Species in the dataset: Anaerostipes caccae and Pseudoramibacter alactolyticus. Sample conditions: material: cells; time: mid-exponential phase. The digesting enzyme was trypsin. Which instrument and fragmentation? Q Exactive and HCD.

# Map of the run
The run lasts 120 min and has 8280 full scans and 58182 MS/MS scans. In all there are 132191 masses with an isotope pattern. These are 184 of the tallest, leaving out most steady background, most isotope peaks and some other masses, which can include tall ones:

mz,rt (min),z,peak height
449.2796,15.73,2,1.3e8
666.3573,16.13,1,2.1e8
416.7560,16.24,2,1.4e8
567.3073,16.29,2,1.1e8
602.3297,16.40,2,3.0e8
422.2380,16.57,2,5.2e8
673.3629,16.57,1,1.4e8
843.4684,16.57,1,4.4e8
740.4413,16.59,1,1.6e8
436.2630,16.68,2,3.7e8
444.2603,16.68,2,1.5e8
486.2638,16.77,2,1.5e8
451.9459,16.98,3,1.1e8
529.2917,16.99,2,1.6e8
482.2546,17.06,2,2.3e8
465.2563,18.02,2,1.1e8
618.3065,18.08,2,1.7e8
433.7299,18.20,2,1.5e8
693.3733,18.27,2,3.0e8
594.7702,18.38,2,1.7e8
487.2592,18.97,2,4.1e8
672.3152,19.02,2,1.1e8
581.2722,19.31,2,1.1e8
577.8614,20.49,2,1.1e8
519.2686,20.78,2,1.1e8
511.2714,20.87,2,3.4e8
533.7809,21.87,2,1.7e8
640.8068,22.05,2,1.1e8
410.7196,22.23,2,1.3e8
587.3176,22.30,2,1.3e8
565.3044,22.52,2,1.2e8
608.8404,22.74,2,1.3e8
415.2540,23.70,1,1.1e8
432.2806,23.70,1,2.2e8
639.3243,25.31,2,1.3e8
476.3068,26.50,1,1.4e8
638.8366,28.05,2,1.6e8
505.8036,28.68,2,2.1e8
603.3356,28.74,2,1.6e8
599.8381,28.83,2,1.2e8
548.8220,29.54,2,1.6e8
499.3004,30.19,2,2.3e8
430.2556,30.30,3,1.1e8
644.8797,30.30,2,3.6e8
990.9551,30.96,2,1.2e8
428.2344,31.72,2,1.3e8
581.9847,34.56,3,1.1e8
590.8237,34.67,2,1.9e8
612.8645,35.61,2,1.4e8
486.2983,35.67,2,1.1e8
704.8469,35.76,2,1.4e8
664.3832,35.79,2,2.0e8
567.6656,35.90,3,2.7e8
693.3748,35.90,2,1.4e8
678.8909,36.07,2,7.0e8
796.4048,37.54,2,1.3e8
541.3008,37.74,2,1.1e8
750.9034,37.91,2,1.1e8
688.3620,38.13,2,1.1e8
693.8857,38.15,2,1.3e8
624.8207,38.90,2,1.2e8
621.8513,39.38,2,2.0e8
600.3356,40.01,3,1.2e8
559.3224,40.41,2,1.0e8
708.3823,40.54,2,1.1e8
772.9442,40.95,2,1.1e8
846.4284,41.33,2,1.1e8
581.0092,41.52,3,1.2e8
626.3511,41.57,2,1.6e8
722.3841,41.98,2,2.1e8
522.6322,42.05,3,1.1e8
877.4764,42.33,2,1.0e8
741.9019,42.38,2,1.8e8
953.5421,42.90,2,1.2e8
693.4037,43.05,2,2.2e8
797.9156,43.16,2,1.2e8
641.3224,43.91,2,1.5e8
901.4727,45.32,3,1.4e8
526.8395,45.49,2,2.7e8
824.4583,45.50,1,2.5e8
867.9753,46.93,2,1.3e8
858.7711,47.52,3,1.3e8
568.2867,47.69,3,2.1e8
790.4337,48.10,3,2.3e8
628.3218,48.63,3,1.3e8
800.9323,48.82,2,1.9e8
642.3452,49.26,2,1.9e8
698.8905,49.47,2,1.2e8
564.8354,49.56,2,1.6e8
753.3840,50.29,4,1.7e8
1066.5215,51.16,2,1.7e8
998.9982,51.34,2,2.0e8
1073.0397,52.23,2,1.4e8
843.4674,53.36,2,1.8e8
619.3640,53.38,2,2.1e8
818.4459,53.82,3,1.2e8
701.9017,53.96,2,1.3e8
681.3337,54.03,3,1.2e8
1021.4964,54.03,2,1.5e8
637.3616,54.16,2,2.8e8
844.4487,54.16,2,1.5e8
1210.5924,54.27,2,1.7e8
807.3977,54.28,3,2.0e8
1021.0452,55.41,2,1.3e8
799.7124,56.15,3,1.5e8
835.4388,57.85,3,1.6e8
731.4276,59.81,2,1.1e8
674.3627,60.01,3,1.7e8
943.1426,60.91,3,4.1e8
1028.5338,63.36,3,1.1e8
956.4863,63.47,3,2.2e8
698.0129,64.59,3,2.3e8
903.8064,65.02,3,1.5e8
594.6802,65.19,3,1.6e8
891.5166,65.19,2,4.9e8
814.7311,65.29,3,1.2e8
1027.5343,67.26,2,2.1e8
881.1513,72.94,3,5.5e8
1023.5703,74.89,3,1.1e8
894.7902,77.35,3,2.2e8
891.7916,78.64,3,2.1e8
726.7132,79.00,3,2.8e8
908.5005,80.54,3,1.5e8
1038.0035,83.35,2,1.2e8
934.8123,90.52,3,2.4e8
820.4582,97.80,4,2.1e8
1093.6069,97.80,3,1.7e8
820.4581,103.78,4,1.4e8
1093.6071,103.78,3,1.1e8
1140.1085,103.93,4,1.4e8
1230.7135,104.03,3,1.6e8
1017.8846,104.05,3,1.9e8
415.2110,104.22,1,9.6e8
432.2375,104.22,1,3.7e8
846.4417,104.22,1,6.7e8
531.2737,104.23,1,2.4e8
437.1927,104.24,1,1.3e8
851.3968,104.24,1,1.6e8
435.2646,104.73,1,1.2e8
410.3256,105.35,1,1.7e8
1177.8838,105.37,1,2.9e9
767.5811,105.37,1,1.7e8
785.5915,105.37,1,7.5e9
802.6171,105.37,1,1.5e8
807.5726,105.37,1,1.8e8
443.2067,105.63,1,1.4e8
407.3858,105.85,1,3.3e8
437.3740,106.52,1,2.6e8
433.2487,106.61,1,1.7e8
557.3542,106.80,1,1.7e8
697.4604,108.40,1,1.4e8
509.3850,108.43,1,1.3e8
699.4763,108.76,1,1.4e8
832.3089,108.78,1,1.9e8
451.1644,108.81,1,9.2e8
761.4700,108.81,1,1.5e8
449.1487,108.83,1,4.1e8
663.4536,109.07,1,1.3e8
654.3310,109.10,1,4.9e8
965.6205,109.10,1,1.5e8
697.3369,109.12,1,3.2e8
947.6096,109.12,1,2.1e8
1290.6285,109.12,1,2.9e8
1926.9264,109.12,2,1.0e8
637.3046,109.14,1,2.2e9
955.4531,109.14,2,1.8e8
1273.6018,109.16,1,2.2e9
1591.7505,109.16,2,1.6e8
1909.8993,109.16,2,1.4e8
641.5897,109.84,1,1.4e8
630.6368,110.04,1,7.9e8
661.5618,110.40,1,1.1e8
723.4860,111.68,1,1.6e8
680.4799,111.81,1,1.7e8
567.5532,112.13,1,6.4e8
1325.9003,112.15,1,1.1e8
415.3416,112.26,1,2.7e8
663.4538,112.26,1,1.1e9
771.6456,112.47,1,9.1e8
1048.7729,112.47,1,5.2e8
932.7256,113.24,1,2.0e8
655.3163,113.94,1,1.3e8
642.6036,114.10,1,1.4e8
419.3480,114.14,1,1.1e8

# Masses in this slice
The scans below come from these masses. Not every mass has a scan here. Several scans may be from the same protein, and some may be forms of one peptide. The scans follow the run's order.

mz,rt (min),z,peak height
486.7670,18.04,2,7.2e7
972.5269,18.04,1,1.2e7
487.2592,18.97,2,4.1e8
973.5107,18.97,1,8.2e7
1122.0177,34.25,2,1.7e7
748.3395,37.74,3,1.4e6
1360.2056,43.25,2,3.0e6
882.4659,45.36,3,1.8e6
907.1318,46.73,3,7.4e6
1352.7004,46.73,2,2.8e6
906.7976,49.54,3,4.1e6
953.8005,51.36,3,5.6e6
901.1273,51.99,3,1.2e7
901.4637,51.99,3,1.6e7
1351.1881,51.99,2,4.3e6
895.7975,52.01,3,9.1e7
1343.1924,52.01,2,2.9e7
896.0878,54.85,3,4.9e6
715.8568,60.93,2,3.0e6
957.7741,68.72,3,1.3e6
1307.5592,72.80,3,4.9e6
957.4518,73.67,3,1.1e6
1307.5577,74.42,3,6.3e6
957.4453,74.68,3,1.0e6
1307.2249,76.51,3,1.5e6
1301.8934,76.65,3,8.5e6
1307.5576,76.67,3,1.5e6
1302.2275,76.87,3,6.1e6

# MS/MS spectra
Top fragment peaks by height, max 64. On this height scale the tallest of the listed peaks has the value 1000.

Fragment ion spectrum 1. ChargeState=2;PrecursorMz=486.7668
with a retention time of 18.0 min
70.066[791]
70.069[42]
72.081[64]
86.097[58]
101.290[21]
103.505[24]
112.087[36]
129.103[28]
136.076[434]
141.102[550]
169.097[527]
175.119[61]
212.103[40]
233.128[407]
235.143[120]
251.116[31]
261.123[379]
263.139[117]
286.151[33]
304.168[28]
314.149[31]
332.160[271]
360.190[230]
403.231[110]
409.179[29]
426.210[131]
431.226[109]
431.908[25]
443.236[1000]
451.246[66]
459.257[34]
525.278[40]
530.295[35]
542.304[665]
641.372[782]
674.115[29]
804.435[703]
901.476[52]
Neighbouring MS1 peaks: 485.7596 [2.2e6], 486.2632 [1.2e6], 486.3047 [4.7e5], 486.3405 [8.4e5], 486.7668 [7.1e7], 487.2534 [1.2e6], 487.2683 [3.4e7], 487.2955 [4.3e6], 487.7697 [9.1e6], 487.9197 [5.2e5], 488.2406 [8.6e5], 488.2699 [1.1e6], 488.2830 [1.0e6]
Matched peaks: immonium P = 70.066, immonium V = 72.081, immonium R-NH3 = 112.087, immonium Y = 136.076, a2+ = 141.102, b2+ = 169.097, y1+ = 175.119, int PN = 212.103, int PY-CO = 233.128, int PY = 261.123, y5-NH3++ = 263.139, a3+ = 304.168, b3-H2O+ = 314.149, b3+ = 332.160, int PYV = 360.190, a4+ = 403.231, y4-NH3+ = 426.210, b4+ = 431.226, y4+ = 443.236, y8++ = 451.246, int PYVV = 459.257, y5-NH3+ = 525.278, b5+ = 530.295, y5+ = 542.304, y6+ = 641.372, y7+ = 804.435
Assignment: APYVVPNGR [very high, 99%]
Source protein: Acetyl-CoA acetyltransferase (HMP0721_1667, E6MHW2)

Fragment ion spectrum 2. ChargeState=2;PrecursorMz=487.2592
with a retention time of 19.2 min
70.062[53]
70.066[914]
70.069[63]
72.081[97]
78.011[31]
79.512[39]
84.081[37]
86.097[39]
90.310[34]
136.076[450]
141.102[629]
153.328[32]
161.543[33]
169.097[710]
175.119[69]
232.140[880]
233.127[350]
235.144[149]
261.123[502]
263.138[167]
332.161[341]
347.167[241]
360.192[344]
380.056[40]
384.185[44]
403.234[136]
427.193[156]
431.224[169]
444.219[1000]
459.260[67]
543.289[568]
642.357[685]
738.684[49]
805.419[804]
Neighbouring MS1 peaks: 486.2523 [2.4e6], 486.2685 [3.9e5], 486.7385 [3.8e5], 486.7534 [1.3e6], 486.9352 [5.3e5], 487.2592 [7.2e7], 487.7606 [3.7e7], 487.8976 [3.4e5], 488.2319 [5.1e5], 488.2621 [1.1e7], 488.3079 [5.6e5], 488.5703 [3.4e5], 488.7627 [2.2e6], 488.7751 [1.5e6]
Relative to scan 1, the neutral mass is about 0.98 Da heavier. Recurring here: scan 1's b2+, b3+, b4+ and y1+. Moved by the same mass: scan 1's y4+ to 444.219, y5+ to 543.289, y6+ to 642.357, y7+ to 805.419.
Matched peaks: immonium P = 70.066, immonium V = 72.081, immonium Y = 136.076, a2+ = 141.102, b2+ = 169.097, y1+ = 175.119, y2+ = 232.140, int PY-CO = 233.127, int YV-CO = 235.144, int PY = 261.123, int YV = 263.138, b3+ = 332.161, y3+ = 347.167, int PYV = 360.192, a4+ = 403.234, y4-NH3+ = 427.193, b4+ = 431.224, y4+ = 444.219, int PYVV = 459.260, y5+ = 543.289, y6+ = 642.357, y7+ = 805.419
Assignment: APYVVPN[Deamidated]GR [very high, 98%]
Source protein: Acetyl-CoA acetyltransferase (HMP0721_1667, E6MHW2)

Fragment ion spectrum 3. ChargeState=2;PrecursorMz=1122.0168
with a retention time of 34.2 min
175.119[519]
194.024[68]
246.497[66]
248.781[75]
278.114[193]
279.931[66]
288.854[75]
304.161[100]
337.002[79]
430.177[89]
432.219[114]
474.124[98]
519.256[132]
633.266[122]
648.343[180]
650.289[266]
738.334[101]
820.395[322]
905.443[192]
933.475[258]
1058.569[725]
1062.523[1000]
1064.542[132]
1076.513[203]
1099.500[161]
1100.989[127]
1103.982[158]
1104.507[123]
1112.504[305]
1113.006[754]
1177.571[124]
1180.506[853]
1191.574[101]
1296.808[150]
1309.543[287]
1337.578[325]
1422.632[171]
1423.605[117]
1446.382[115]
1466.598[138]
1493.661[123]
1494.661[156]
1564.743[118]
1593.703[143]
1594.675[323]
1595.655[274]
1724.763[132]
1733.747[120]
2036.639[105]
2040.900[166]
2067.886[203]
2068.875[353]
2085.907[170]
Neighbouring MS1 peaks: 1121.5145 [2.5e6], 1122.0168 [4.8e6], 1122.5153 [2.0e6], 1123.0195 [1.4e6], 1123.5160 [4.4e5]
Matched peaks: y1+ = 175.119, b2+ = 278.114, y2+ = 304.161, y3+ = 432.219, y4+ = 519.256, y5-NH3+ = 633.266, b5+ = 648.343, y5+ = 650.289, b12-H2O++ = 738.334, y7+ = 820.395, b7+ = 905.443, y8+ = 933.475, y9+ = 1062.523, prec-H2O++ = 1112.504, prec-NH3++ = 1113.006, b9+ = 1180.506, b10+ = 1309.543, y11+ = 1337.578, b11+ = 1422.632, y12+ = 1466.598, b12+ = 1493.661, b12+ M+1 = 1494.661, y13+ = 1594.675, y14-NH3+ = 1733.747, b17+ = 2067.886, b17+ M+1 = 2068.875
Assignment: YNLTRQEC[Carbamidomethyl]DEIAVMSQER at M+1 [very high, 99%]
Source protein: Acetyl-CoA acetyltransferase (HMP0721_1667, E6MHW2)

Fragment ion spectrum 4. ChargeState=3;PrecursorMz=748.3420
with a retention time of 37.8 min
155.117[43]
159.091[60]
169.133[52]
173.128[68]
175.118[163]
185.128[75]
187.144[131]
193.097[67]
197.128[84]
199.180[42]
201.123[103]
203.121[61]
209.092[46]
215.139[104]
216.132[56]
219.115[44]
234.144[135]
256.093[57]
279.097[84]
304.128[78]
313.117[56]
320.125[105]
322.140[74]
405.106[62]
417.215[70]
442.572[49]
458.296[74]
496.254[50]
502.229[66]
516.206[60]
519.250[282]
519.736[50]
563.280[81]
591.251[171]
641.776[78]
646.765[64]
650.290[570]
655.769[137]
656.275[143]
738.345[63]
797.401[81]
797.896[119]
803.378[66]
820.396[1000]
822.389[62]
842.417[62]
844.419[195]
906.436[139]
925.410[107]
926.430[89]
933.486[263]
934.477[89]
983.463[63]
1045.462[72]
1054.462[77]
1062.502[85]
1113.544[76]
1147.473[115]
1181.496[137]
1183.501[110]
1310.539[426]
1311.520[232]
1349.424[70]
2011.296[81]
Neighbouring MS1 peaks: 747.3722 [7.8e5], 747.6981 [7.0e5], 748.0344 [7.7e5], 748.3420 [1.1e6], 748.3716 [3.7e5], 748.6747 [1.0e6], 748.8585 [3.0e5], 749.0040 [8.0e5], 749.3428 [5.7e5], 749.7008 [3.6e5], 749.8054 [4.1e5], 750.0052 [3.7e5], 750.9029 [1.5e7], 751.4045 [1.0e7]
Matched peaks: y1+ = 175.118, int IA = 185.128, int LT-CO = 187.144, int LT-H2O = 197.128, int LT = 215.139, b2+ = 279.097, int EC[Carbamidomethyl]D = 405.106, y4-NH3+ = 502.229, y4+ = 519.250, b9++ = 591.251, b10-H2O++ = 646.765, y5+ = 650.290, b10++ = 655.769, b10++ M+1 = 656.275, y7-NH3+ = 803.378, y7+ = 820.396, b7+ = 906.436, y15++ = 926.430, y8+ = 933.486, b9+ = 1181.496, b10+ = 1310.539
Assignment: YN[Deamidated]LTRQEC[Carbamidomethyl]DEIAVMSQER [very high, 98%]
Source protein: Acetyl-CoA acetyltransferase (HMP0721_1667, E6MHW2)

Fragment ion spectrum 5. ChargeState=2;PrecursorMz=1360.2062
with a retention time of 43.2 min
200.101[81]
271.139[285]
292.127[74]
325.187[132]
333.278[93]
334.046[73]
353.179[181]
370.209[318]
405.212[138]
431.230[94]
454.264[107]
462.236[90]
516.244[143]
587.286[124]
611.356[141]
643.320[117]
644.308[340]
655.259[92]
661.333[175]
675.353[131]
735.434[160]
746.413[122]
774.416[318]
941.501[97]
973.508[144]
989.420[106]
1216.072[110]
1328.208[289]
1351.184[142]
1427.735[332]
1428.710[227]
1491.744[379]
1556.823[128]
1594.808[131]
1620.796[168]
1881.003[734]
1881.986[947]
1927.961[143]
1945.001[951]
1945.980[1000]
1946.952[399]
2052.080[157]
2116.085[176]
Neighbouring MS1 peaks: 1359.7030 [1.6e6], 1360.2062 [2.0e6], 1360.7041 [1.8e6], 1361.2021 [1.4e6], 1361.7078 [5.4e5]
Matched peaks: b2+ = 200.101, b3+ = 271.139, b4-NH3+ = 353.179, b4+ = 370.209, int AAVY = 405.212, y5-CH4SO+ = 431.230, int PVEK = 454.264, b5-NH3+ = 516.244, b6-NH3+ = 587.286, b7-H2O+ = 643.320, b7-NH3+ = 644.308, y6+ = 655.259, b7+ = 661.333, b15-NH3++ = 746.413, b8+ = 774.416, prec-NH3++ = 1351.184, y14-CH4SO+ = 1427.735, y14+ = 1491.744, y18-CH4SO+ = 1881.003, y18-NH3+ = 1927.961, y18+ = 1945.001
Assignment: QAAVYAGIPVEKPALTLNNLC[Carbamidomethyl]GSGM[Oxidation]K at M+1 [moderate, 80%]
Source protein: Acetyl-CoA acetyltransferase (HMP0721_1667, E6MHW2), if the peptide is right

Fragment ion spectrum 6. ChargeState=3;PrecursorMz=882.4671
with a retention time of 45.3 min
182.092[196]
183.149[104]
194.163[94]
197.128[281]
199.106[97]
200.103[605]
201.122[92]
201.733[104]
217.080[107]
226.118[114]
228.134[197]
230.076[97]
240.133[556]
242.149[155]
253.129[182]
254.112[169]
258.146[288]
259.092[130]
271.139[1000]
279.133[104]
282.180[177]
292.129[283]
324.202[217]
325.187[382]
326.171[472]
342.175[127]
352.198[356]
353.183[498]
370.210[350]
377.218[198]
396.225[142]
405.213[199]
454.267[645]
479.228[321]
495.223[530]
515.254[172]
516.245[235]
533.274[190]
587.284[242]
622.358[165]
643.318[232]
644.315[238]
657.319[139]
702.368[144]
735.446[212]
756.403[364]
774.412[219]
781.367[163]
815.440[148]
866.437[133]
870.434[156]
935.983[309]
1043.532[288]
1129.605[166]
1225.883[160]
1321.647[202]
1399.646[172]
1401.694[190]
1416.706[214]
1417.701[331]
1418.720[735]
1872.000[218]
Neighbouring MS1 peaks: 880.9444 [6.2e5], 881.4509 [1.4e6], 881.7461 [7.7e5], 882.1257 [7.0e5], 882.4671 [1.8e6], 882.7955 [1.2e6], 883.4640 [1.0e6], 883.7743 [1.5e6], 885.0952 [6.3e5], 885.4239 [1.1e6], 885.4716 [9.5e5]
Matched peaks: b2-H2O+ = 182.092, int PV = 197.128, b2+ = 200.103, int LN = 228.134, int EK-H2O = 240.133, int AAV = 242.149, b3-H2O+ = 253.129, b3-NH3+ = 254.112, int EK = 258.146, b3+ = 271.139, int PAL = 282.180, int YAG = 292.129, int PVE = 326.171, int LNN = 342.175, b4-H2O+ = 352.198, b4-NH3+ = 353.183, b4+ = 370.210, int AAVY = 405.213, int PVEK = 454.267, y5+ = 479.228, b5-H2O+ = 515.254, b5-NH3+ = 516.245, b5+ = 533.274, b6-NH3+ = 587.284, int PVEKPA = 622.358, b7-H2O+ = 643.318, b7-NH3+ = 644.315, b8-H2O+ = 756.403, b8+ = 774.412, y22-H2O++ = 1129.605, y13+ = 1321.647, y14-NH3+ = 1401.694, y14+ = 1418.720, y18+ = 1872.000
Assignment: QAAVYAGIPVEKPALTLNNLCGSGMK [high, 90%]
Source protein: Acetyl-CoA acetyltransferase (HMP0721_1667, E6MHW2)

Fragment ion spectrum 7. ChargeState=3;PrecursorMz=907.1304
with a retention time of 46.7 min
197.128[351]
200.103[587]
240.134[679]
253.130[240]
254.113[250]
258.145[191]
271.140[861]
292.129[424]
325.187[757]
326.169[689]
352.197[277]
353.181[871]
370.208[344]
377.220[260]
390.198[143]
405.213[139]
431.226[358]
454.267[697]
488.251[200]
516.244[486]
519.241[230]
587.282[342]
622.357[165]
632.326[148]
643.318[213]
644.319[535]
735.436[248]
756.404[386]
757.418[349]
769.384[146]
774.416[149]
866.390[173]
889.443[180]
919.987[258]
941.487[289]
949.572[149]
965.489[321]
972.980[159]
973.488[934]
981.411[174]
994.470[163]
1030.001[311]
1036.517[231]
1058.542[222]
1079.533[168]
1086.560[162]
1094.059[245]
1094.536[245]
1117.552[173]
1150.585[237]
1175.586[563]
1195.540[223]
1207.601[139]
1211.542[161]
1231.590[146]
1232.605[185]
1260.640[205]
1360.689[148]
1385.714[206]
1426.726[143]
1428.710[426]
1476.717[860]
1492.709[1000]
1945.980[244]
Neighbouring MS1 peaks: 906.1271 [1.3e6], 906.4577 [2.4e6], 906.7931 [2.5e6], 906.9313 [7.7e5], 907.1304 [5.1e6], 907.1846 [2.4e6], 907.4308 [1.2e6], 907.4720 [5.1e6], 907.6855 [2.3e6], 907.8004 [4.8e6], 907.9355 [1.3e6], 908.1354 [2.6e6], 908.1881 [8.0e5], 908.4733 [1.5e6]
Matched peaks: b2+ = 200.103, int EK-H2O = 240.134, b3-H2O+ = 253.130, b3-NH3+ = 254.113, int EK = 258.145, b3+ = 271.140, int YAG = 292.129, b4-H2O+ = 352.197, b4-NH3+ = 353.181, b4+ = 370.208, int AAVY = 405.213, int VEKP = 454.267, b5-NH3+ = 516.244, b6-NH3+ = 587.282, b7-H2O+ = 643.318, b8-H2O+ = 756.404, b8+ = 774.416, y8+ = 866.390, y18++ = 973.488, y9+ = 981.411, y20++ = 1058.542, y21++ = 1094.059, y22++ = 1175.586, y11+ = 1195.540, y24++ = 1260.640, y14+ = 1476.717, y18+ = 1945.980
Assignment: QAAVYAGIP[Oxidation]VEKPALTLN[Deamidated]NLC[Carbamidomethyl]GSGMK [low, 45%]; or QAAVYAGIPVEKP[Oxidation]ALTLN[Deamidated]NLC[Carbamidomethyl]GSGMK [low, 40%]
Source protein: Acetyl-CoA acetyltransferase (HMP0721_1667, E6MHW2)

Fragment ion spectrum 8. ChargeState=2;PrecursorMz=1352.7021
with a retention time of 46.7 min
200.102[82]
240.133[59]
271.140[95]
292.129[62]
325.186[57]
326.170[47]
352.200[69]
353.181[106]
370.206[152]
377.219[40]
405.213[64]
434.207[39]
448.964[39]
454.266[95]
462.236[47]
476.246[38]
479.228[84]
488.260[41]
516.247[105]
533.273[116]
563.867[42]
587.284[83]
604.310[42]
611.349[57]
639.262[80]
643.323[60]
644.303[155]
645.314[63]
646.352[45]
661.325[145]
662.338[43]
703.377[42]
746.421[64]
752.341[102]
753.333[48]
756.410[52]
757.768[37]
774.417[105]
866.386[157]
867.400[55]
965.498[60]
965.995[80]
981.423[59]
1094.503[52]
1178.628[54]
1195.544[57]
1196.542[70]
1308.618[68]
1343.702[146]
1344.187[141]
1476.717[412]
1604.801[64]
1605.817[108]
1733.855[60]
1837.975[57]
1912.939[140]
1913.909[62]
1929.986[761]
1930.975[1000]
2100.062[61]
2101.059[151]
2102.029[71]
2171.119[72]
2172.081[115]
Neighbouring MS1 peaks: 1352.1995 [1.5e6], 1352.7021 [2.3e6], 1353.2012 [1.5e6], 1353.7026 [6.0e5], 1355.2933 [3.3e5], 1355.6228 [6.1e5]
Matched peaks: b2+ = 200.102, b3+ = 271.140, int YAG = 292.129, int PVE = 326.170, b4-H2O+ = 352.200, b4-NH3+ = 353.181, b4+ = 370.206, int AAVY = 405.213, int PVEK = 454.266, y5+ = 479.228, b5-NH3+ = 516.247, b5+ = 533.273, b6-NH3+ = 587.284, b6+ = 604.310, y6+ = 639.262, b7-H2O+ = 643.323, b7-NH3+ = 644.303, b7+ = 661.325, b15-NH3++ = 746.421, y7+ = 752.341, b8-H2O+ = 756.410, b8+ = 774.417, y8+ = 866.386, y18++ = 965.498, y18++ M+1 = 965.995, y9+ = 981.423, y10+ = 1094.503, y11+ = 1195.544, y11+ M+1 = 1196.542, y12+ = 1308.618, prec-NH3++ = 1343.702, y14+ = 1476.717, y15+ = 1604.801, y15+ M+1 = 1605.817, y16+ = 1733.855, b18+ = 1837.975, y18-NH3+ = 1912.939, y18+ = 1929.986, y18+ M+1 = 1930.975, y20+ = 2100.062, y20+ M+1 = 2101.059, y21+ = 2171.119
Assignment: QAAVYAGIPVEKPALTLN[Deamidated]NLC[Carbamidomethyl]GSGMK at M+1 [high, 90%]
Source protein: Acetyl-CoA acetyltransferase (HMP0721_1667, E6MHW2)

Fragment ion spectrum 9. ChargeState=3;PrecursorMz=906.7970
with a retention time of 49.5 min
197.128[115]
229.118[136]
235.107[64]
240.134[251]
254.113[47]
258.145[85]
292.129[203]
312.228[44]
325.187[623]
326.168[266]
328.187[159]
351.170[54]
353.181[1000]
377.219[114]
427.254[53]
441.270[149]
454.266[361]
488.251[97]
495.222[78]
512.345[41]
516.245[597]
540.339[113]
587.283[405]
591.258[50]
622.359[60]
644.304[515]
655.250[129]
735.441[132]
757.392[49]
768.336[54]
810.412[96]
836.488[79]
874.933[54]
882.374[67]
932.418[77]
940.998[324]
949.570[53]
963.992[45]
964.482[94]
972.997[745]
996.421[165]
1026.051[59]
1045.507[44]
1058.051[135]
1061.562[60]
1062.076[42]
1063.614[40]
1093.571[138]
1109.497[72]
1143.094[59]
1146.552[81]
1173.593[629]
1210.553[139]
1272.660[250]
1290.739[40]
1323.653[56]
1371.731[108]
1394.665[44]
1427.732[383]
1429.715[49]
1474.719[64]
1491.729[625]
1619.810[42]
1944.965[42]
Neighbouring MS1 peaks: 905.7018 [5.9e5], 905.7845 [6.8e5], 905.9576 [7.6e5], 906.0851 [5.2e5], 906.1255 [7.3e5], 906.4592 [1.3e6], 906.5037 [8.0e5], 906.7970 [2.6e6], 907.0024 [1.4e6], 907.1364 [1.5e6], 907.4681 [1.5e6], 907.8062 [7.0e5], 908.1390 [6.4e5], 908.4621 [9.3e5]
Relative to scan 6, the neutral mass is about 72.99 Da heavier. Moved by the same mass: scan 6's y13+ to 1394.665, y14+ to 1491.729, y18+ to 1944.965.
Matched peaks: int PV = 197.128, int VE = 229.118, int YA = 235.107, int EK-H2O = 240.134, b3-NH3+ = 254.113, int EK = 258.145, int YAG = 292.129, int PVE = 326.168, y3+ = 351.170, b4-NH3+ = 353.181, int PVEK = 454.266, y5+ = 495.222, b5-NH3+ = 516.245, b6-NH3+ = 587.283, y6-CH4SO+ = 591.258, int PVEKPA = 622.359, b7-NH3+ = 644.304, y6+ = 655.250, b8-NH3+ = 757.392, y7+ = 768.336, y15++ = 810.412, y16++ = 874.933, y8+ = 882.374, y9-CH4SO+ = 932.418, y18-CH4SO++ = 940.998, y18-H2O++ = 963.992, y18-NH3++ = 964.482, y18++ = 972.997, y9+ = 996.421, y20-CH4SO++ = 1026.051, y10-CH4SO+ = 1045.507, y20++ = 1058.051, y21-CH4SO++ = 1061.562, y21++ = 1093.571, y10+ = 1109.497, y11-CH4SO+ = 1146.552, y11+ = 1210.553, y12+ = 1323.653, y13+ = 1394.665, y14-CH4SO+ = 1427.732, y14-NH3+ = 1474.719, y14+ = 1491.729, y15+ = 1619.810, y18+ = 1944.965
Assignment: QAAVYAGIPVEKPALTLNNLC[Carbamidomethyl]GSGM[Oxidation]K [high, 90%]
Source protein: Acetyl-CoA acetyltransferase (HMP0721_1667, E6MHW2)

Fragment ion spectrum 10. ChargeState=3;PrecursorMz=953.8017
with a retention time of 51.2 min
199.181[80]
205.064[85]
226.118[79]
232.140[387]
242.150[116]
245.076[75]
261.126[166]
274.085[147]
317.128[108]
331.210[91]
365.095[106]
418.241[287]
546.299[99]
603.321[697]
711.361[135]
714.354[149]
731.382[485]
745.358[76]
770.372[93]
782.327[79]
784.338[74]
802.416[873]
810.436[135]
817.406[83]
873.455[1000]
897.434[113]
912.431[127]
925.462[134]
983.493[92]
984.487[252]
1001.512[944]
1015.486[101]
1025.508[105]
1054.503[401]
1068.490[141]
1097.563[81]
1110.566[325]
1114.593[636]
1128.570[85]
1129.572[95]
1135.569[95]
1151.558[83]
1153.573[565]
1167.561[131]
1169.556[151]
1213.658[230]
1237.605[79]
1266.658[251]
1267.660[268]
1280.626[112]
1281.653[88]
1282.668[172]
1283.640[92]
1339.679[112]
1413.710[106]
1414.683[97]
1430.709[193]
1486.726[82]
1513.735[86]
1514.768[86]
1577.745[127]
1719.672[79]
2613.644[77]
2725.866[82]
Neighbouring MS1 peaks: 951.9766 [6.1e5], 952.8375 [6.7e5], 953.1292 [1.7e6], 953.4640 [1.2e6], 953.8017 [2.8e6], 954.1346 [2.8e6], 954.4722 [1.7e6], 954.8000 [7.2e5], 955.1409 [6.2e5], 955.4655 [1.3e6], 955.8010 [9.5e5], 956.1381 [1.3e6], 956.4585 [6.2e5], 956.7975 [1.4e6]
Matched peaks: nothing assigned
Assignment: unidentified

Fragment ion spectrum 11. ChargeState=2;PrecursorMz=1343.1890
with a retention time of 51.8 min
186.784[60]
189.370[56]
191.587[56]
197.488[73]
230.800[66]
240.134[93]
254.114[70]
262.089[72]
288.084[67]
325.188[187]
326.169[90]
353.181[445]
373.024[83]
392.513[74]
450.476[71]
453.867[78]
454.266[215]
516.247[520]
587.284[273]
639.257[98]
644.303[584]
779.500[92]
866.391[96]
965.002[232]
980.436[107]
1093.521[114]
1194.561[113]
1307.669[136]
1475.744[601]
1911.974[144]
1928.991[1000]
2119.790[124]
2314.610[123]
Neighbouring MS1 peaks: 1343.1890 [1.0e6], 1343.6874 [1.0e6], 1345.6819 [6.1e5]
Matched peaks: b3+ = 254.114, a4+ = 325.188, int PVE = 326.169, b4+ = 353.181, int PVEK = 454.266, b5+ = 516.247, b6+ = 587.284, y6+ = 639.257, b7+ = 644.303, y8+ = 866.391, y18++ = 965.002, y9+ = 980.436, y10+ = 1093.521, y11+ = 1194.561, y12+ = 1307.669, y14+ = 1475.744, y18-NH3+ = 1911.974, y18+ = 1928.991
Assignment: [Gln->pyro-Glu]-QAAVYAGIPVEKPALTLNNLC[Carbamidomethyl]GSGMK [very high, 99%]
Source protein: Acetyl-CoA acetyltransferase (HMP0721_1667, E6MHW2)

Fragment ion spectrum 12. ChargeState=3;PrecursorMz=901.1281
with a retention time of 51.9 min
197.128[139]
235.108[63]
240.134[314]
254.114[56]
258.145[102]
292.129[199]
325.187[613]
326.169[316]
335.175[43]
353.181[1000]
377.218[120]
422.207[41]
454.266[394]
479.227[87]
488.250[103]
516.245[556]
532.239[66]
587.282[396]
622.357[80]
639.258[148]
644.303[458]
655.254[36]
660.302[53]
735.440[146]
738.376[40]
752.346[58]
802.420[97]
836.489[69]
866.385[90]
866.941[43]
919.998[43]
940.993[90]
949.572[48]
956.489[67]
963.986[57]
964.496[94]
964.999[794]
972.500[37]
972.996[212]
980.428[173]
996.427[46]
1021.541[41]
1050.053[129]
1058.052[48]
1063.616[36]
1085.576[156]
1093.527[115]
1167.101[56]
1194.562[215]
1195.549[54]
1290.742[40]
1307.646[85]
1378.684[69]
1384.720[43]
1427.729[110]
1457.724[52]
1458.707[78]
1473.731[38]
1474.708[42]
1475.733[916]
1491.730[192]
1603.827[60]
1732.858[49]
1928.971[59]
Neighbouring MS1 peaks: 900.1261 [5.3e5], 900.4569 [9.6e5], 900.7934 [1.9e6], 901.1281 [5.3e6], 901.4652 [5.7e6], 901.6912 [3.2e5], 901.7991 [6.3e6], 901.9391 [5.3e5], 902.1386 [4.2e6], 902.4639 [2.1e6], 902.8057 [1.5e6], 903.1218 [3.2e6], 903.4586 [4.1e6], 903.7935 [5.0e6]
Compared with scan 11, this peptide measures about 16.00 Da heavier. Recurring here: that scan's b6+, b7+, y6+, y8+, y9+, y11+, y12+ and y14+. Shifted by that mass, divided by the ion's charge: scan 11's y18++ to 972.996.
Matched peaks: int YA = 235.108, int EK-H2O = 240.134, b3+ = 254.114, int EK = 258.145, int YAG = 292.129, a4+ = 325.187, y3+ = 335.175, b4+ = 353.181, y4+ = 422.207, int VEKP = 454.266, y5+ = 479.227, a5+ = 488.250, b5+ = 516.245, b6+ = 587.282, y6+ = 639.258, b7+ = 644.303, y14++ = 738.376, y7+ = 752.346, y15++ = 802.420, y8+ = 866.385, y16++ = 866.941, y18-H2O++ = 963.986, y18-H2O++ M+1 = 964.496, y18++ = 972.996, y9+ = 980.428, y20++ = 1058.052, y11+ = 1194.562, y12+ = 1307.646, y13+ = 1378.684, y14-H2O+ = 1457.724, y14-NH3+ = 1458.707, y14+ = 1475.733, y15+ = 1603.827, y16+ = 1732.858
Assignment: [Gln->pyro-Glu]-QAAVYAGIP[Oxidation]VEKPALTLNNLC[Carbamidomethyl]GSGMK [very high, 99%]
Source protein: Acetyl-CoA acetyltransferase (HMP0721_1667, E6MHW2)

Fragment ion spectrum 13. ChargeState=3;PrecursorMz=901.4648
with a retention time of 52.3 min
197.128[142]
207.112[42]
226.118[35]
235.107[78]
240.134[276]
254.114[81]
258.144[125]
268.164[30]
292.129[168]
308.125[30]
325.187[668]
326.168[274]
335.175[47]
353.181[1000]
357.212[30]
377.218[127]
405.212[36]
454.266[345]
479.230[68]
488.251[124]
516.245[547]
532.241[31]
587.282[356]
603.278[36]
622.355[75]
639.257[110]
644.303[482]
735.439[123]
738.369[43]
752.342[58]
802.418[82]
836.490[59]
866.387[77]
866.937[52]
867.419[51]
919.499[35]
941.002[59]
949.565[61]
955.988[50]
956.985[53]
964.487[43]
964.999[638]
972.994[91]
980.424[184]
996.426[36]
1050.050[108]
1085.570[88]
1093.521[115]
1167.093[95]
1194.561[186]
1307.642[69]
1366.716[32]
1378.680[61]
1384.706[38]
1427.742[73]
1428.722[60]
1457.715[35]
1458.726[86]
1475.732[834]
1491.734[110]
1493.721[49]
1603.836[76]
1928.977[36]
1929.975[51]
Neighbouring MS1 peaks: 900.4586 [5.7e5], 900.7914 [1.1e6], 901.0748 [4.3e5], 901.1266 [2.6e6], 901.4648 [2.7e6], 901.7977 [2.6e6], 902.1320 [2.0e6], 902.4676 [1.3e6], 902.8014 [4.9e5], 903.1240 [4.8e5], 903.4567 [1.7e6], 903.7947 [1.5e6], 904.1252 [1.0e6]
Compared with scan 6, this peptide measures about 56.99 Da heavier. Shared peaks include that scan's y5+. Shifted by that mass: scan 6's y14+ to 1475.732, y18+ to 1928.977.
Matched peaks: int PV = 197.128, int YA-CO = 207.112, int YA = 235.107, int EK-H2O = 240.134, b3-NH3+ = 254.114, int EK = 258.144, int GIP = 268.164, int YAG = 292.129, int PVE = 326.168, y3+ = 335.175, b4-NH3+ = 353.181, int VEK = 357.212, int AAVY = 405.212, int PVEK = 454.266, y5+ = 479.230, b5-NH3+ = 516.245, b6-NH3+ = 587.282, int PVEKPA = 622.355, y6+ = 639.257, b7-NH3+ = 644.303, y14++ = 738.369, y7+ = 752.342, y15++ = 802.418, y8+ = 866.387, y16++ = 866.937, y18-H2O++ = 955.988, y18++ = 964.999, y9+ = 980.424, y20++ = 1050.050, y21++ = 1085.570, y10+ = 1093.521, y22++ = 1167.093, y11+ = 1194.561, y12+ = 1307.642, y13+ = 1378.680, y14-H2O+ = 1457.715, y14+ = 1475.732, y15+ = 1603.836, y18+ = 1928.977, y18+ M+1 = 1929.975
Assignment: QAAVYAGIPVEKPALTLNNLC[Carbamidomethyl]GSGMK [high, 90%]
Source protein: Acetyl-CoA acetyltransferase (HMP0721_1667, E6MHW2)

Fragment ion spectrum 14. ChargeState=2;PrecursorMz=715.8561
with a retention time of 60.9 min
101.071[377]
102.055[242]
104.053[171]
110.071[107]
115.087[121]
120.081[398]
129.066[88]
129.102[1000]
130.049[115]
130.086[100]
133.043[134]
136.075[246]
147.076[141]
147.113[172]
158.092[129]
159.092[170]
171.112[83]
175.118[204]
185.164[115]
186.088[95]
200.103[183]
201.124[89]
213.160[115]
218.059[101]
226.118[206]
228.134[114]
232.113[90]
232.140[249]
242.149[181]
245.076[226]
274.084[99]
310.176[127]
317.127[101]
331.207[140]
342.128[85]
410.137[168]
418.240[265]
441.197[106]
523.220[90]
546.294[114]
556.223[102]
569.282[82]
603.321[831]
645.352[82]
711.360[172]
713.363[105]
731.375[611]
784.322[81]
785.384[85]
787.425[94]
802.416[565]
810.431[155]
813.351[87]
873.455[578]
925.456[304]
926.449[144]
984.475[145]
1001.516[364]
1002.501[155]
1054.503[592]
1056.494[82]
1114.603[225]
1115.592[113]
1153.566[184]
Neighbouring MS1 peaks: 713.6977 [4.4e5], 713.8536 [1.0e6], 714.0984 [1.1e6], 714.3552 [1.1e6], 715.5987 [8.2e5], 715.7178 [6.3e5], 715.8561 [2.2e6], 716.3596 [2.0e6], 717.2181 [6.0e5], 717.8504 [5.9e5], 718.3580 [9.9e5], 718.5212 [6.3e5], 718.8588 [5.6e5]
Matched peaks: immonium Q = 101.071, immonium C(cam) = 133.043, y1-NH3+ = 158.092, y1+ = 175.118, b2+ = 218.059, y2+ = 232.140, b3+ = 317.127, y3+ = 331.207, y4+ = 418.240, y5+ = 546.294, y6+ = 603.321, y7-H2O+ = 713.363, y7+ = 731.375, y8-NH3+ = 785.384, y8+ = 802.416, y9+ = 873.455, y10-NH3+ = 984.475, y10+ = 1001.516, y11+ = 1114.603
Assignment: GC[Carbamidomethyl]VLQAAQGQSVGR [high, 90%]
Source protein: Acetyl-CoA acetyltransferase (HMP0721_1667, E6MHW2)

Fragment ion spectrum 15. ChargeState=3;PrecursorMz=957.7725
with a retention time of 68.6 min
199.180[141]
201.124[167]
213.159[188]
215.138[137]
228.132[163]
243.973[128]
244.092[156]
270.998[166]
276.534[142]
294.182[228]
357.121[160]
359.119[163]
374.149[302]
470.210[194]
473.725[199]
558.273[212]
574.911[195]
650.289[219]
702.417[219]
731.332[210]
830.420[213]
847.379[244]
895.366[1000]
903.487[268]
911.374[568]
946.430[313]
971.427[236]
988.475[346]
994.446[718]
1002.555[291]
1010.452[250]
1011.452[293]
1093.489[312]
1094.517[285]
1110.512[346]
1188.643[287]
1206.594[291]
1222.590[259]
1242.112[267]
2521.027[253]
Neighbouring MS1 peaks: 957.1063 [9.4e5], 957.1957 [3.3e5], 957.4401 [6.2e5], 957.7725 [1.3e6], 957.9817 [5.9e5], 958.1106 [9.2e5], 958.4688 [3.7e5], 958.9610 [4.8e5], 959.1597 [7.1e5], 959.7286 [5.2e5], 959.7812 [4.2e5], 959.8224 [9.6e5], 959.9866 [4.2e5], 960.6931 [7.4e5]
Matched peaks: int AGD = 244.092, b3-NH3+ = 357.121, int GDAD = 359.119, b3+ = 374.149, b4-NH3+ = 470.210, b5+ = 558.273, y5+ = 650.289, y8+ = 895.366, b9-NH3+ = 971.427, b9+ = 988.475, y9+ = 994.446, y11+ = 1206.594
Assignment: C[Carbamidomethyl]VNLAADMIM[Oxidation]AGDADVLVVGGMENMTR at M+2 [moderate, 65%]; or C[Carbamidomethyl]VNLAADMIMAGDADVLVVGGM[Oxidation]ENMTR at M+2 [very low, 10%]; or C[Carbamidomethyl]VNLAADM[Oxidation]IMAGDADVLVVGGMENMTR at M+2 [very low, 10%]
Source protein: Acetyl-CoA acetyltransferase (HMP0721_1667, E6MHW2)

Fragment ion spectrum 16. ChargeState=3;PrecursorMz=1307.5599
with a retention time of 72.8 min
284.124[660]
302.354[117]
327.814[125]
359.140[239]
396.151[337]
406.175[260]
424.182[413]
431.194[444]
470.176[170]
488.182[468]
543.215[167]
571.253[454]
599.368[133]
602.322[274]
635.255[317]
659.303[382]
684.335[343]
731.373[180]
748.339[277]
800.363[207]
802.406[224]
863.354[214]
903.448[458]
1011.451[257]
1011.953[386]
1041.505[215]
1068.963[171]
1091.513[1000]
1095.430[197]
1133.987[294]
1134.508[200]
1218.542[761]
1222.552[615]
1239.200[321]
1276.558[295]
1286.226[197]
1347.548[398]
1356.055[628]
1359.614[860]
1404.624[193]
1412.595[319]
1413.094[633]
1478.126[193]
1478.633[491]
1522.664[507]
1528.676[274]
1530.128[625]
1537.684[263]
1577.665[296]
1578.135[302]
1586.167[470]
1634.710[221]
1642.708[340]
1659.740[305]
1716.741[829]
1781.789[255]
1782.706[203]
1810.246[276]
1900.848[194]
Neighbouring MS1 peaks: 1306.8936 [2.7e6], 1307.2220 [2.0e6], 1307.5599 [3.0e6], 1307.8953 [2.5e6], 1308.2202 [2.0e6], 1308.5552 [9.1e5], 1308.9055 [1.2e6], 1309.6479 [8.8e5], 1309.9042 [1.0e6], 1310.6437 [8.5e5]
Matched peaks: b4+ = 359.140, b5-H2O+ = 470.176, b5+ = 488.182, y5+ = 602.322, b6+ = 635.255, y6+ = 731.373, b7+ = 748.339, y7+ = 802.406, b8+ = 863.354, y8+ = 903.448, y17++ = 1011.451, y17++ M+1 = 1011.953, y18++ = 1068.963, y10+ = 1091.513, b10+ = 1095.430, y21++ = 1218.542, y11+ = 1222.552, y23-NH3++ = 1347.548, y23++ = 1356.055, y12+ = 1359.614, y24++ = 1412.595, y24++ M+1 = 1413.094, y25++ = 1478.126, y25++ M+1 = 1478.633, y13+ = 1522.664, y26++ = 1528.676, y27-NH3++ = 1577.665, y27++ = 1586.167, y28++ = 1642.708, y14+ = 1659.740, b16+ = 1782.706
Assignment: MGP[Oxidation]GEFLDTMIC[Carbamidomethyl]DGLEDTFNHYHMGMTAENIAER at M+2 [moderate, 70%]; or M[Oxidation]GPGEFLDTMIC[Carbamidomethyl]DGLEDTFNHYHMGMTAENIAER at M+2 [very low, 30%]
Source protein: Acetyl-CoA acetyltransferase (HMP0721_1667, E6MHW2)

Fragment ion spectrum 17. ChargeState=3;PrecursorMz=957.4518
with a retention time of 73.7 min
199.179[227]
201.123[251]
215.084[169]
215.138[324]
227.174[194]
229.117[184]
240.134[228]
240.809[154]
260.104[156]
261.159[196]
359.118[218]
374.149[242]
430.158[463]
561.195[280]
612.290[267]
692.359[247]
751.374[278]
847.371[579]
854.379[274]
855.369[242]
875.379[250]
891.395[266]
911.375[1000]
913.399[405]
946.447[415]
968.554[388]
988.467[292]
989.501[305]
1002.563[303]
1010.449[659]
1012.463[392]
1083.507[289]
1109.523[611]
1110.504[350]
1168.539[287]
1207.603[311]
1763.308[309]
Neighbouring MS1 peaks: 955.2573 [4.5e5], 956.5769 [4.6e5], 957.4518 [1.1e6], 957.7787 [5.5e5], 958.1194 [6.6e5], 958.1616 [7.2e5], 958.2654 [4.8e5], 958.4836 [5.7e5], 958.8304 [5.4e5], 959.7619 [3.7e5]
Matched peaks: b2+ = 260.104, int GDAD = 359.118, b3+ = 374.149, b6-NH3+ = 612.290, y8-CH4SO+ = 847.371, b8+ = 875.379, y8+ = 911.375, y9-CH4SO+ = 946.447, b9+ = 988.467, y9+ = 1010.449, y10+ = 1109.523
Assignment: C[Carbamidomethyl]VNLAADMIMAGDADVLVVGGM[Oxidation]ENMTR at M+1 [low, 55%]; or C[Carbamidomethyl]VNLAADMIMAGDADVLVVGGMENM[Oxidation]TR at M+1 [very low, 35%]
Source protein: Acetyl-CoA acetyltransferase (HMP0721_1667, E6MHW2)

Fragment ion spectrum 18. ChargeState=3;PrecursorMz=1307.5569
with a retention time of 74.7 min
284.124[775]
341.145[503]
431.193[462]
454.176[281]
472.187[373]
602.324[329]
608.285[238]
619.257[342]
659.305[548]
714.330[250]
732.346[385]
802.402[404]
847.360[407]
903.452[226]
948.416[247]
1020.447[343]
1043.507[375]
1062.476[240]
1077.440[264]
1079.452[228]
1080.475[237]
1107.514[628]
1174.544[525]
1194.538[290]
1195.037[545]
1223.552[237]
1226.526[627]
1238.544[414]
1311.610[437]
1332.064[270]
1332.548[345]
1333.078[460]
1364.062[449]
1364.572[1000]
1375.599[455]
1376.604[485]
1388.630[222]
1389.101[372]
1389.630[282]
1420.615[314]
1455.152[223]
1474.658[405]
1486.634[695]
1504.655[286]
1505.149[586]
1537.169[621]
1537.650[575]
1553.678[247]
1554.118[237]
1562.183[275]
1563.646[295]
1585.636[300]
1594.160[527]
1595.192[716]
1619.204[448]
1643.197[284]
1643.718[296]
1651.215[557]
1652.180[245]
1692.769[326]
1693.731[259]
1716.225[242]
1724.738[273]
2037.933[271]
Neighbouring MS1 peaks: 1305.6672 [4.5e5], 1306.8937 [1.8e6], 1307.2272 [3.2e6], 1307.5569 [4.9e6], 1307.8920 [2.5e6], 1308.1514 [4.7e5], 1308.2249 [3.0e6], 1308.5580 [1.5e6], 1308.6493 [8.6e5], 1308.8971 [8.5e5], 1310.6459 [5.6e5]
Matched peaks: int PGE = 284.124, int GPGE = 341.145, int PGEF = 431.193, b5-H2O+ = 454.176, b5+ = 472.187, y5+ = 602.324, b6+ = 619.257, int PGEFLD = 659.305, b7-H2O+ = 714.330, b7+ = 732.346, y7+ = 802.402, b8+ = 847.360, y8+ = 903.452, b9+ = 948.416, y10-CH4SO+ = 1043.507, b10+ = 1079.452, y10+ = 1107.514, b11-H2O+ = 1174.544, y21-CH4SO++ = 1194.538, y21-CH4SO++ M+1 = 1195.037, y21++ = 1226.526, y11+ = 1238.544, y12-CH4SO+ = 1311.610, b23-H2O++ = 1332.064, b23-NH3++ = 1332.548, y23++ = 1364.062, y23++ M+1 = 1364.572, y12+ = 1375.599, y12+ M+1 = 1376.604, y24++ = 1420.615, b28-H2O++ = 1585.636, y27++ = 1594.160, b30++ = 1716.225
Assignment: MGPGEFLDTMIC[Carbamidomethyl]DGLEDTFNHYHMGM[Oxidation]TAENIAER at M+2 [high, 90%]
Source protein: Acetyl-CoA acetyltransferase (HMP0721_1667, E6MHW2)

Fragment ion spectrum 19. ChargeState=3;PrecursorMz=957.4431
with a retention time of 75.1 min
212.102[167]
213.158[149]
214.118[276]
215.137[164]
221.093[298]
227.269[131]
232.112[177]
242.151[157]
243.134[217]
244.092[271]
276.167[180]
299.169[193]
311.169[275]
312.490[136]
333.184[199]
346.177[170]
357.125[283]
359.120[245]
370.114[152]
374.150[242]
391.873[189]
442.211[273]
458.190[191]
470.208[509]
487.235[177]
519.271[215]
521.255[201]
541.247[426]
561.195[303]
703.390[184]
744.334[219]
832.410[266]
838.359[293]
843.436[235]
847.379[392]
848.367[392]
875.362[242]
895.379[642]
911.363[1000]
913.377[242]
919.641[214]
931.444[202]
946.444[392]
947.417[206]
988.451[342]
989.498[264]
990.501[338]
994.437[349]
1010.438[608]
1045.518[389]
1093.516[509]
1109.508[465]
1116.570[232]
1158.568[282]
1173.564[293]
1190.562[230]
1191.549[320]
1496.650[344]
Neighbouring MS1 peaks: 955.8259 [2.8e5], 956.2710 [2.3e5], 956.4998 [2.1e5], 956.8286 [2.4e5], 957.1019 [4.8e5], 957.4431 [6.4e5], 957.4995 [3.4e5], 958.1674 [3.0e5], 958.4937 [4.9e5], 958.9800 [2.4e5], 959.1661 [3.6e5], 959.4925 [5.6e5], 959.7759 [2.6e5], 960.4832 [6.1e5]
Matched peaks: int VGG = 214.118, a2+ = 232.112, int AGD = 244.092, y2+ = 276.167, b3-NH3+ = 357.125, int GDAD = 359.120, b3+ = 374.150, b4-NH3+ = 470.208, b4+ = 487.235, y4+ = 521.255, b5-NH3+ = 541.247, b7+ = 744.334, y7+ = 838.359, y8+ = 895.379, b9+ = 988.451, y9+ = 994.437, y10+ = 1093.516
Assignment: C[Carbamidomethyl]VNLAADMIM[Oxidation]AGDADVLVVGGMENMTR at M+1 [low, 60%]; or C[Carbamidomethyl]VNLAADMIMAGDADVLVVGGM[Oxidation]ENMTR at M+1 [very low, 25%]
Source protein: Acetyl-CoA acetyltransferase (HMP0721_1667, E6MHW2)

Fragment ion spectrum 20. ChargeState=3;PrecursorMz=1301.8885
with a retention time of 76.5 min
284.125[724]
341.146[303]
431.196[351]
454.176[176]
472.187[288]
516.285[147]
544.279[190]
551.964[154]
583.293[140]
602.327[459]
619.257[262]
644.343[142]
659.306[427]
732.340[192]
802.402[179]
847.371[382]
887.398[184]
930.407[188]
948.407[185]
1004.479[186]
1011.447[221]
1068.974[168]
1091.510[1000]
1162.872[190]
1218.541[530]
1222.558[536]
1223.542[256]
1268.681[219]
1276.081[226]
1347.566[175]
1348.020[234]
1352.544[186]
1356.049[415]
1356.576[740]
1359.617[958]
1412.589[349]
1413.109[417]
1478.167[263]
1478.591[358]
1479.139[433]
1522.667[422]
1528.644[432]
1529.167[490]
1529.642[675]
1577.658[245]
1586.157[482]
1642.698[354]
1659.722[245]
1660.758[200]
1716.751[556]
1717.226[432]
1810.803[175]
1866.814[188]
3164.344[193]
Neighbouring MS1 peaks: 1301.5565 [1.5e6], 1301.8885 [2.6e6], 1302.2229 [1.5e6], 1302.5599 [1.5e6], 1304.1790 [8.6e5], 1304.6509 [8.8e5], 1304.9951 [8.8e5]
Matched peaks: int PGE = 284.125, int GPGE = 341.146, b5-H2O+ = 454.176, b5+ = 472.187, y5+ = 602.327, b6+ = 619.257, int PGEFLD = 659.306, b7+ = 732.340, y7+ = 802.402, b8+ = 847.371, y15++ = 887.398, b9-H2O+ = 930.407, b9+ = 948.407, y17++ = 1011.447, y18++ = 1068.974, y10+ = 1091.510, y21++ = 1218.541, y11+ = 1222.558, y23-NH3++ = 1347.566, b12+ = 1352.544, y23++ = 1356.049, y12+ = 1359.617, y24++ = 1412.589, y13+ = 1522.667, y26++ = 1528.644, b28-H2O++ = 1577.658, y27++ = 1586.157, y28++ = 1642.698, y14+ = 1659.722
Assignment: MGPGEFLDTMIC[Carbamidomethyl]DGLEDTFNHYHMGMTAENIAER at M+1 [very high, 99%]
Source protein: Acetyl-CoA acetyltransferase (HMP0721_1667, E6MHW2)

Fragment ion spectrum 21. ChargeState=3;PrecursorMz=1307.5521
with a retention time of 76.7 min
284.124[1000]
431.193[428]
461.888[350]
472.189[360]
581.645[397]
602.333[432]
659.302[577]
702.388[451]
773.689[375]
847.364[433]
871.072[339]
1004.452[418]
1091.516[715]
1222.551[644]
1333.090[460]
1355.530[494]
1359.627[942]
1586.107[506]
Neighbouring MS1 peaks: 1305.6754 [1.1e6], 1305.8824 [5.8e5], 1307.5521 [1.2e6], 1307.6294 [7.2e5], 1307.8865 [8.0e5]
Matched peaks: int PGE = 284.124, int PGEF = 431.193, b5+ = 472.189, y5+ = 602.333, int PGEFLD = 659.302, b8+ = 847.364, y10+ = 1091.516, y11+ = 1222.551, y12+ = 1359.627, b28-H2O++ = 1586.107
Assignment: MGPGEFLDTM[Oxidation]IC[Carbamidomethyl]DGLEDTFN[Deamidated]HYHMGMTAENIAER at M+1 [low, 45%]; or MGPGEFLDTM[Oxidation]IC[Carbamidomethyl]DGLEDTFNHYHMGMTAENIAER at M+2 [very low, 10%]
Source protein: Acetyl-CoA acetyltransferase (HMP0721_1667, E6MHW2), if the peptide is right

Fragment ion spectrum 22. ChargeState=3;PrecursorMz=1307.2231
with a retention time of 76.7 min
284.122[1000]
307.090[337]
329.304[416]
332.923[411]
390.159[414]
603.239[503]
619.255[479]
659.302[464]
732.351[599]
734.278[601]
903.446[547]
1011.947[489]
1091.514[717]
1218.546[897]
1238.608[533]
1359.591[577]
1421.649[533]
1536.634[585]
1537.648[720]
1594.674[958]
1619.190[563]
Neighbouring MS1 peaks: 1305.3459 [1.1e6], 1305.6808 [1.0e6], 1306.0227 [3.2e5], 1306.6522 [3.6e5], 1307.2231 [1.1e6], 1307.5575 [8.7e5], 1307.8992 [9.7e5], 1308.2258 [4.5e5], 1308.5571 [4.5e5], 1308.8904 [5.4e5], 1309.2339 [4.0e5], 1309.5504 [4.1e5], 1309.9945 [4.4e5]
Matched peaks: int PGE = 284.122, b6+ = 619.255, int PGEFLD = 659.302, b7+ = 732.351, y8+ = 903.446, y10+ = 1091.514, y21++ = 1218.546, y12+ = 1359.591, y26++ = 1536.634, b28++ = 1594.674
Assignment: MGPGEFLDTM[Oxidation]IC[Carbamidomethyl]DGLEDTFNHYHMGMTAENIAER at M+1 [low, 45%]; or MGPGEFLDTM[Oxidation]IC[Carbamidomethyl]DGLEDTFN[Deamidated]HYHMGMTAENIAER [very low, 10%]
Source protein: Acetyl-CoA acetyltransferase (HMP0721_1667, E6MHW2), if the peptide is right

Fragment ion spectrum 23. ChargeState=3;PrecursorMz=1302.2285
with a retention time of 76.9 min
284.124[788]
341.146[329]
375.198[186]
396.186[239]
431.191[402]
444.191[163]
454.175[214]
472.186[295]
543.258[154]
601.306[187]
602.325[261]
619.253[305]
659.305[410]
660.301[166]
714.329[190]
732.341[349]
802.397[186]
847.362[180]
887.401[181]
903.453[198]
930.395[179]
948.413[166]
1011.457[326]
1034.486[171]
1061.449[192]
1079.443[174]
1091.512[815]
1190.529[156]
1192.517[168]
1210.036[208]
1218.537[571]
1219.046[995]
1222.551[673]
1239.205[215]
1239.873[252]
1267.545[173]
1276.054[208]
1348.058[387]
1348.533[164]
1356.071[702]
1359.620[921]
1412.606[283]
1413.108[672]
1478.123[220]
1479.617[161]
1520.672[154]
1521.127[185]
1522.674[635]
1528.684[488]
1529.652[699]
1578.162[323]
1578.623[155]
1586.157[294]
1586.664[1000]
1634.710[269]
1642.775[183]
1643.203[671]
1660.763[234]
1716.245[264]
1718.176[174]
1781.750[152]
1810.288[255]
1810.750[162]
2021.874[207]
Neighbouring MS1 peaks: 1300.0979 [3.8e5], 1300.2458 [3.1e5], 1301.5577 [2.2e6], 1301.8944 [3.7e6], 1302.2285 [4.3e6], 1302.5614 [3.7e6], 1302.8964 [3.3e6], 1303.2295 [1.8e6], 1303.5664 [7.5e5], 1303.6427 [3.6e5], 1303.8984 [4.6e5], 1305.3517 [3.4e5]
Matched peaks: int PGE = 284.124, int GPGE = 341.146, y3+ = 375.198, int PGEF = 431.191, a5+ = 444.191, b5-H2O+ = 454.175, b5+ = 472.186, y5+ = 602.325, b6+ = 619.253, int PGEFLD = 659.305, b7-H2O+ = 714.329, b7+ = 732.341, y7+ = 802.397, b8+ = 847.362, y15++ = 887.401, y8+ = 903.453, b9-H2O+ = 930.395, b9+ = 948.413, y17++ = 1011.457, y9+ = 1034.486, b10-H2O+ = 1061.449, b10+ = 1079.443, y10+ = 1091.512, b11+ = 1192.517, y21-NH3++ = 1210.036, y21++ = 1218.537, y21++ M+1 = 1219.046, y11+ = 1222.551, y22-NH3++ = 1267.545, y22++ = 1276.054, y23++ = 1356.071, y12+ = 1359.620, y24++ = 1412.606, y24++ M+1 = 1413.108, y25++ = 1478.123, y13+ = 1522.674, b28-NH3++ = 1578.162, y27++ = 1586.157, b28++ = 1586.664, y29++ = 1716.245, y17+ = 2021.874
Assignment: MGPGEFLDTMIC[Carbamidomethyl]DGLEDTFNHYHMGMTAENIAER at M+2 [very high, 99%]
Source protein: Acetyl-CoA acetyltransferase (HMP0721_1667, E6MHW2)

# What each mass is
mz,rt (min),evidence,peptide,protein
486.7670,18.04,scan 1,APYVVPNGR,Acetyl-CoA acetyltransferase (E6MHW2)
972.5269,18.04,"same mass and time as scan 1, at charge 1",APYVVPNGR,Acetyl-CoA acetyltransferase (E6MHW2)
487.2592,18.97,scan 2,APYVVPN[Deamidated]GR,Acetyl-CoA acetyltransferase (E6MHW2)
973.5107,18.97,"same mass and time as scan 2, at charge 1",APYVVPN[Deamidated]GR,Acetyl-CoA acetyltransferase (E6MHW2)
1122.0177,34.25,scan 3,YNLTRQEC[Carbamidomethyl]DEIAVMSQER at M+1,Acetyl-CoA acetyltransferase (E6MHW2)
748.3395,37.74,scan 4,YN[Deamidated]LTRQEC[Carbamidomethyl]DEIAVMSQER,Acetyl-CoA acetyltransferase (E6MHW2)
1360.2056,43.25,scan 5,QAAVYAGIPVEKPALTLNNLC[Carbamidomethyl]GSGM[Oxidation]K at M+1 (uncertain),"Acetyl-CoA acetyltransferase (E6MHW2), if the peptide is right"
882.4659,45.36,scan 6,QAAVYAGIPVEKPALTLNNLCGSGMK,Acetyl-CoA acetyltransferase (E6MHW2)
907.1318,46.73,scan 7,QAAVYAGIP[Oxidation]VEKPALTLN[Deamidated]NLC[Carbamidomethyl]GSGMK (site uncertain),Acetyl-CoA acetyltransferase (E6MHW2)
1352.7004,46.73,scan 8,QAAVYAGIPVEKPALTLN[Deamidated]NLC[Carbamidomethyl]GSGMK at M+1,Acetyl-CoA acetyltransferase (E6MHW2)
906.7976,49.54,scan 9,QAAVYAGIPVEKPALTLNNLC[Carbamidomethyl]GSGM[Oxidation]K,Acetyl-CoA acetyltransferase (E6MHW2)
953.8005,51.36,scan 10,no label,-
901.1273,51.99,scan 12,[Gln->pyro-Glu]-QAAVYAGIP[Oxidation]VEKPALTLNNLC[Carbamidomethyl]GSGMK,Acetyl-CoA acetyltransferase (E6MHW2)
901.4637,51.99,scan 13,QAAVYAGIPVEKPALTLNNLC[Carbamidomethyl]GSGMK,Acetyl-CoA acetyltransferase (E6MHW2)
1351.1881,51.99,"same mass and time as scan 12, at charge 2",[Gln->pyro-Glu]-QAAVYAGIP[Oxidation]VEKPALTLNNLC[Carbamidomethyl]GSGMK,Acetyl-CoA acetyltransferase (E6MHW2)
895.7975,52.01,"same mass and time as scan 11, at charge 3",[Gln->pyro-Glu]-QAAVYAGIPVEKPALTLNNLC[Carbamidomethyl]GSGMK,Acetyl-CoA acetyltransferase (E6MHW2)
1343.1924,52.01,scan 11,[Gln->pyro-Glu]-QAAVYAGIPVEKPALTLNNLC[Carbamidomethyl]GSGMK,Acetyl-CoA acetyltransferase (E6MHW2)
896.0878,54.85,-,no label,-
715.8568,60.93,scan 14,GC[Carbamidomethyl]VLQAAQGQSVGR,Acetyl-CoA acetyltransferase (E6MHW2)
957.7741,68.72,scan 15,C[Carbamidomethyl]VNLAADMIM[Oxidation]AGDADVLVVGGMENMTR at M+2 (site uncertain),Acetyl-CoA acetyltransferase (E6MHW2)
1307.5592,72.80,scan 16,MGP[Oxidation]GEFLDTMIC[Carbamidomethyl]DGLEDTFNHYHMGMTAENIAER at M+2 (site uncertain),Acetyl-CoA acetyltransferase (E6MHW2)
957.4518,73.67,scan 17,C[Carbamidomethyl]VNLAADMIMAGDADVLVVGGM[Oxidation]ENMTR at M+1 (site uncertain),Acetyl-CoA acetyltransferase (E6MHW2)
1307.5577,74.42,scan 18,MGPGEFLDTMIC[Carbamidomethyl]DGLEDTFNHYHMGM[Oxidation]TAENIAER at M+2,Acetyl-CoA acetyltransferase (E6MHW2)
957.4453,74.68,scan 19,C[Carbamidomethyl]VNLAADMIM[Oxidation]AGDADVLVVGGMENMTR at M+1 (site uncertain),Acetyl-CoA acetyltransferase (E6MHW2)
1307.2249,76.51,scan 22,MGPGEFLDTM[Oxidation]IC[Carbamidomethyl]DGLEDTFNHYHMGMTAENIAER at M+1 (only a guess),"Acetyl-CoA acetyltransferase (E6MHW2), if the peptide is right"
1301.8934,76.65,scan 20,MGPGEFLDTMIC[Carbamidomethyl]DGLEDTFNHYHMGMTAENIAER at M+1,Acetyl-CoA acetyltransferase (E6MHW2)
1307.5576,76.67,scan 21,MGPGEFLDTM[Oxidation]IC[Carbamidomethyl]DGLEDTFN[Deamidated]HYHMGMTAENIAER at M+1 (only a guess),"Acetyl-CoA acetyltransferase (E6MHW2), if the peptide is right"
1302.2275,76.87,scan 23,MGPGEFLDTMIC[Carbamidomethyl]DGLEDTFNHYHMGMTAENIAER at M+2,Acetyl-CoA acetyltransferase (E6MHW2)

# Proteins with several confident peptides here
- Scans 1, 2, 3, 4, 6, 7, 8, 9, 11, 12, 13, 14, 15, 16, 17, 18, 19, 20 and 23: 6 peptides of Acetyl-CoA acetyltransferase (HMP0721_1667, E6MHW2). These scans cover residues 60-135 and 140-191 of its 399 residues. Scans 5, 21 and 22 may belong here too.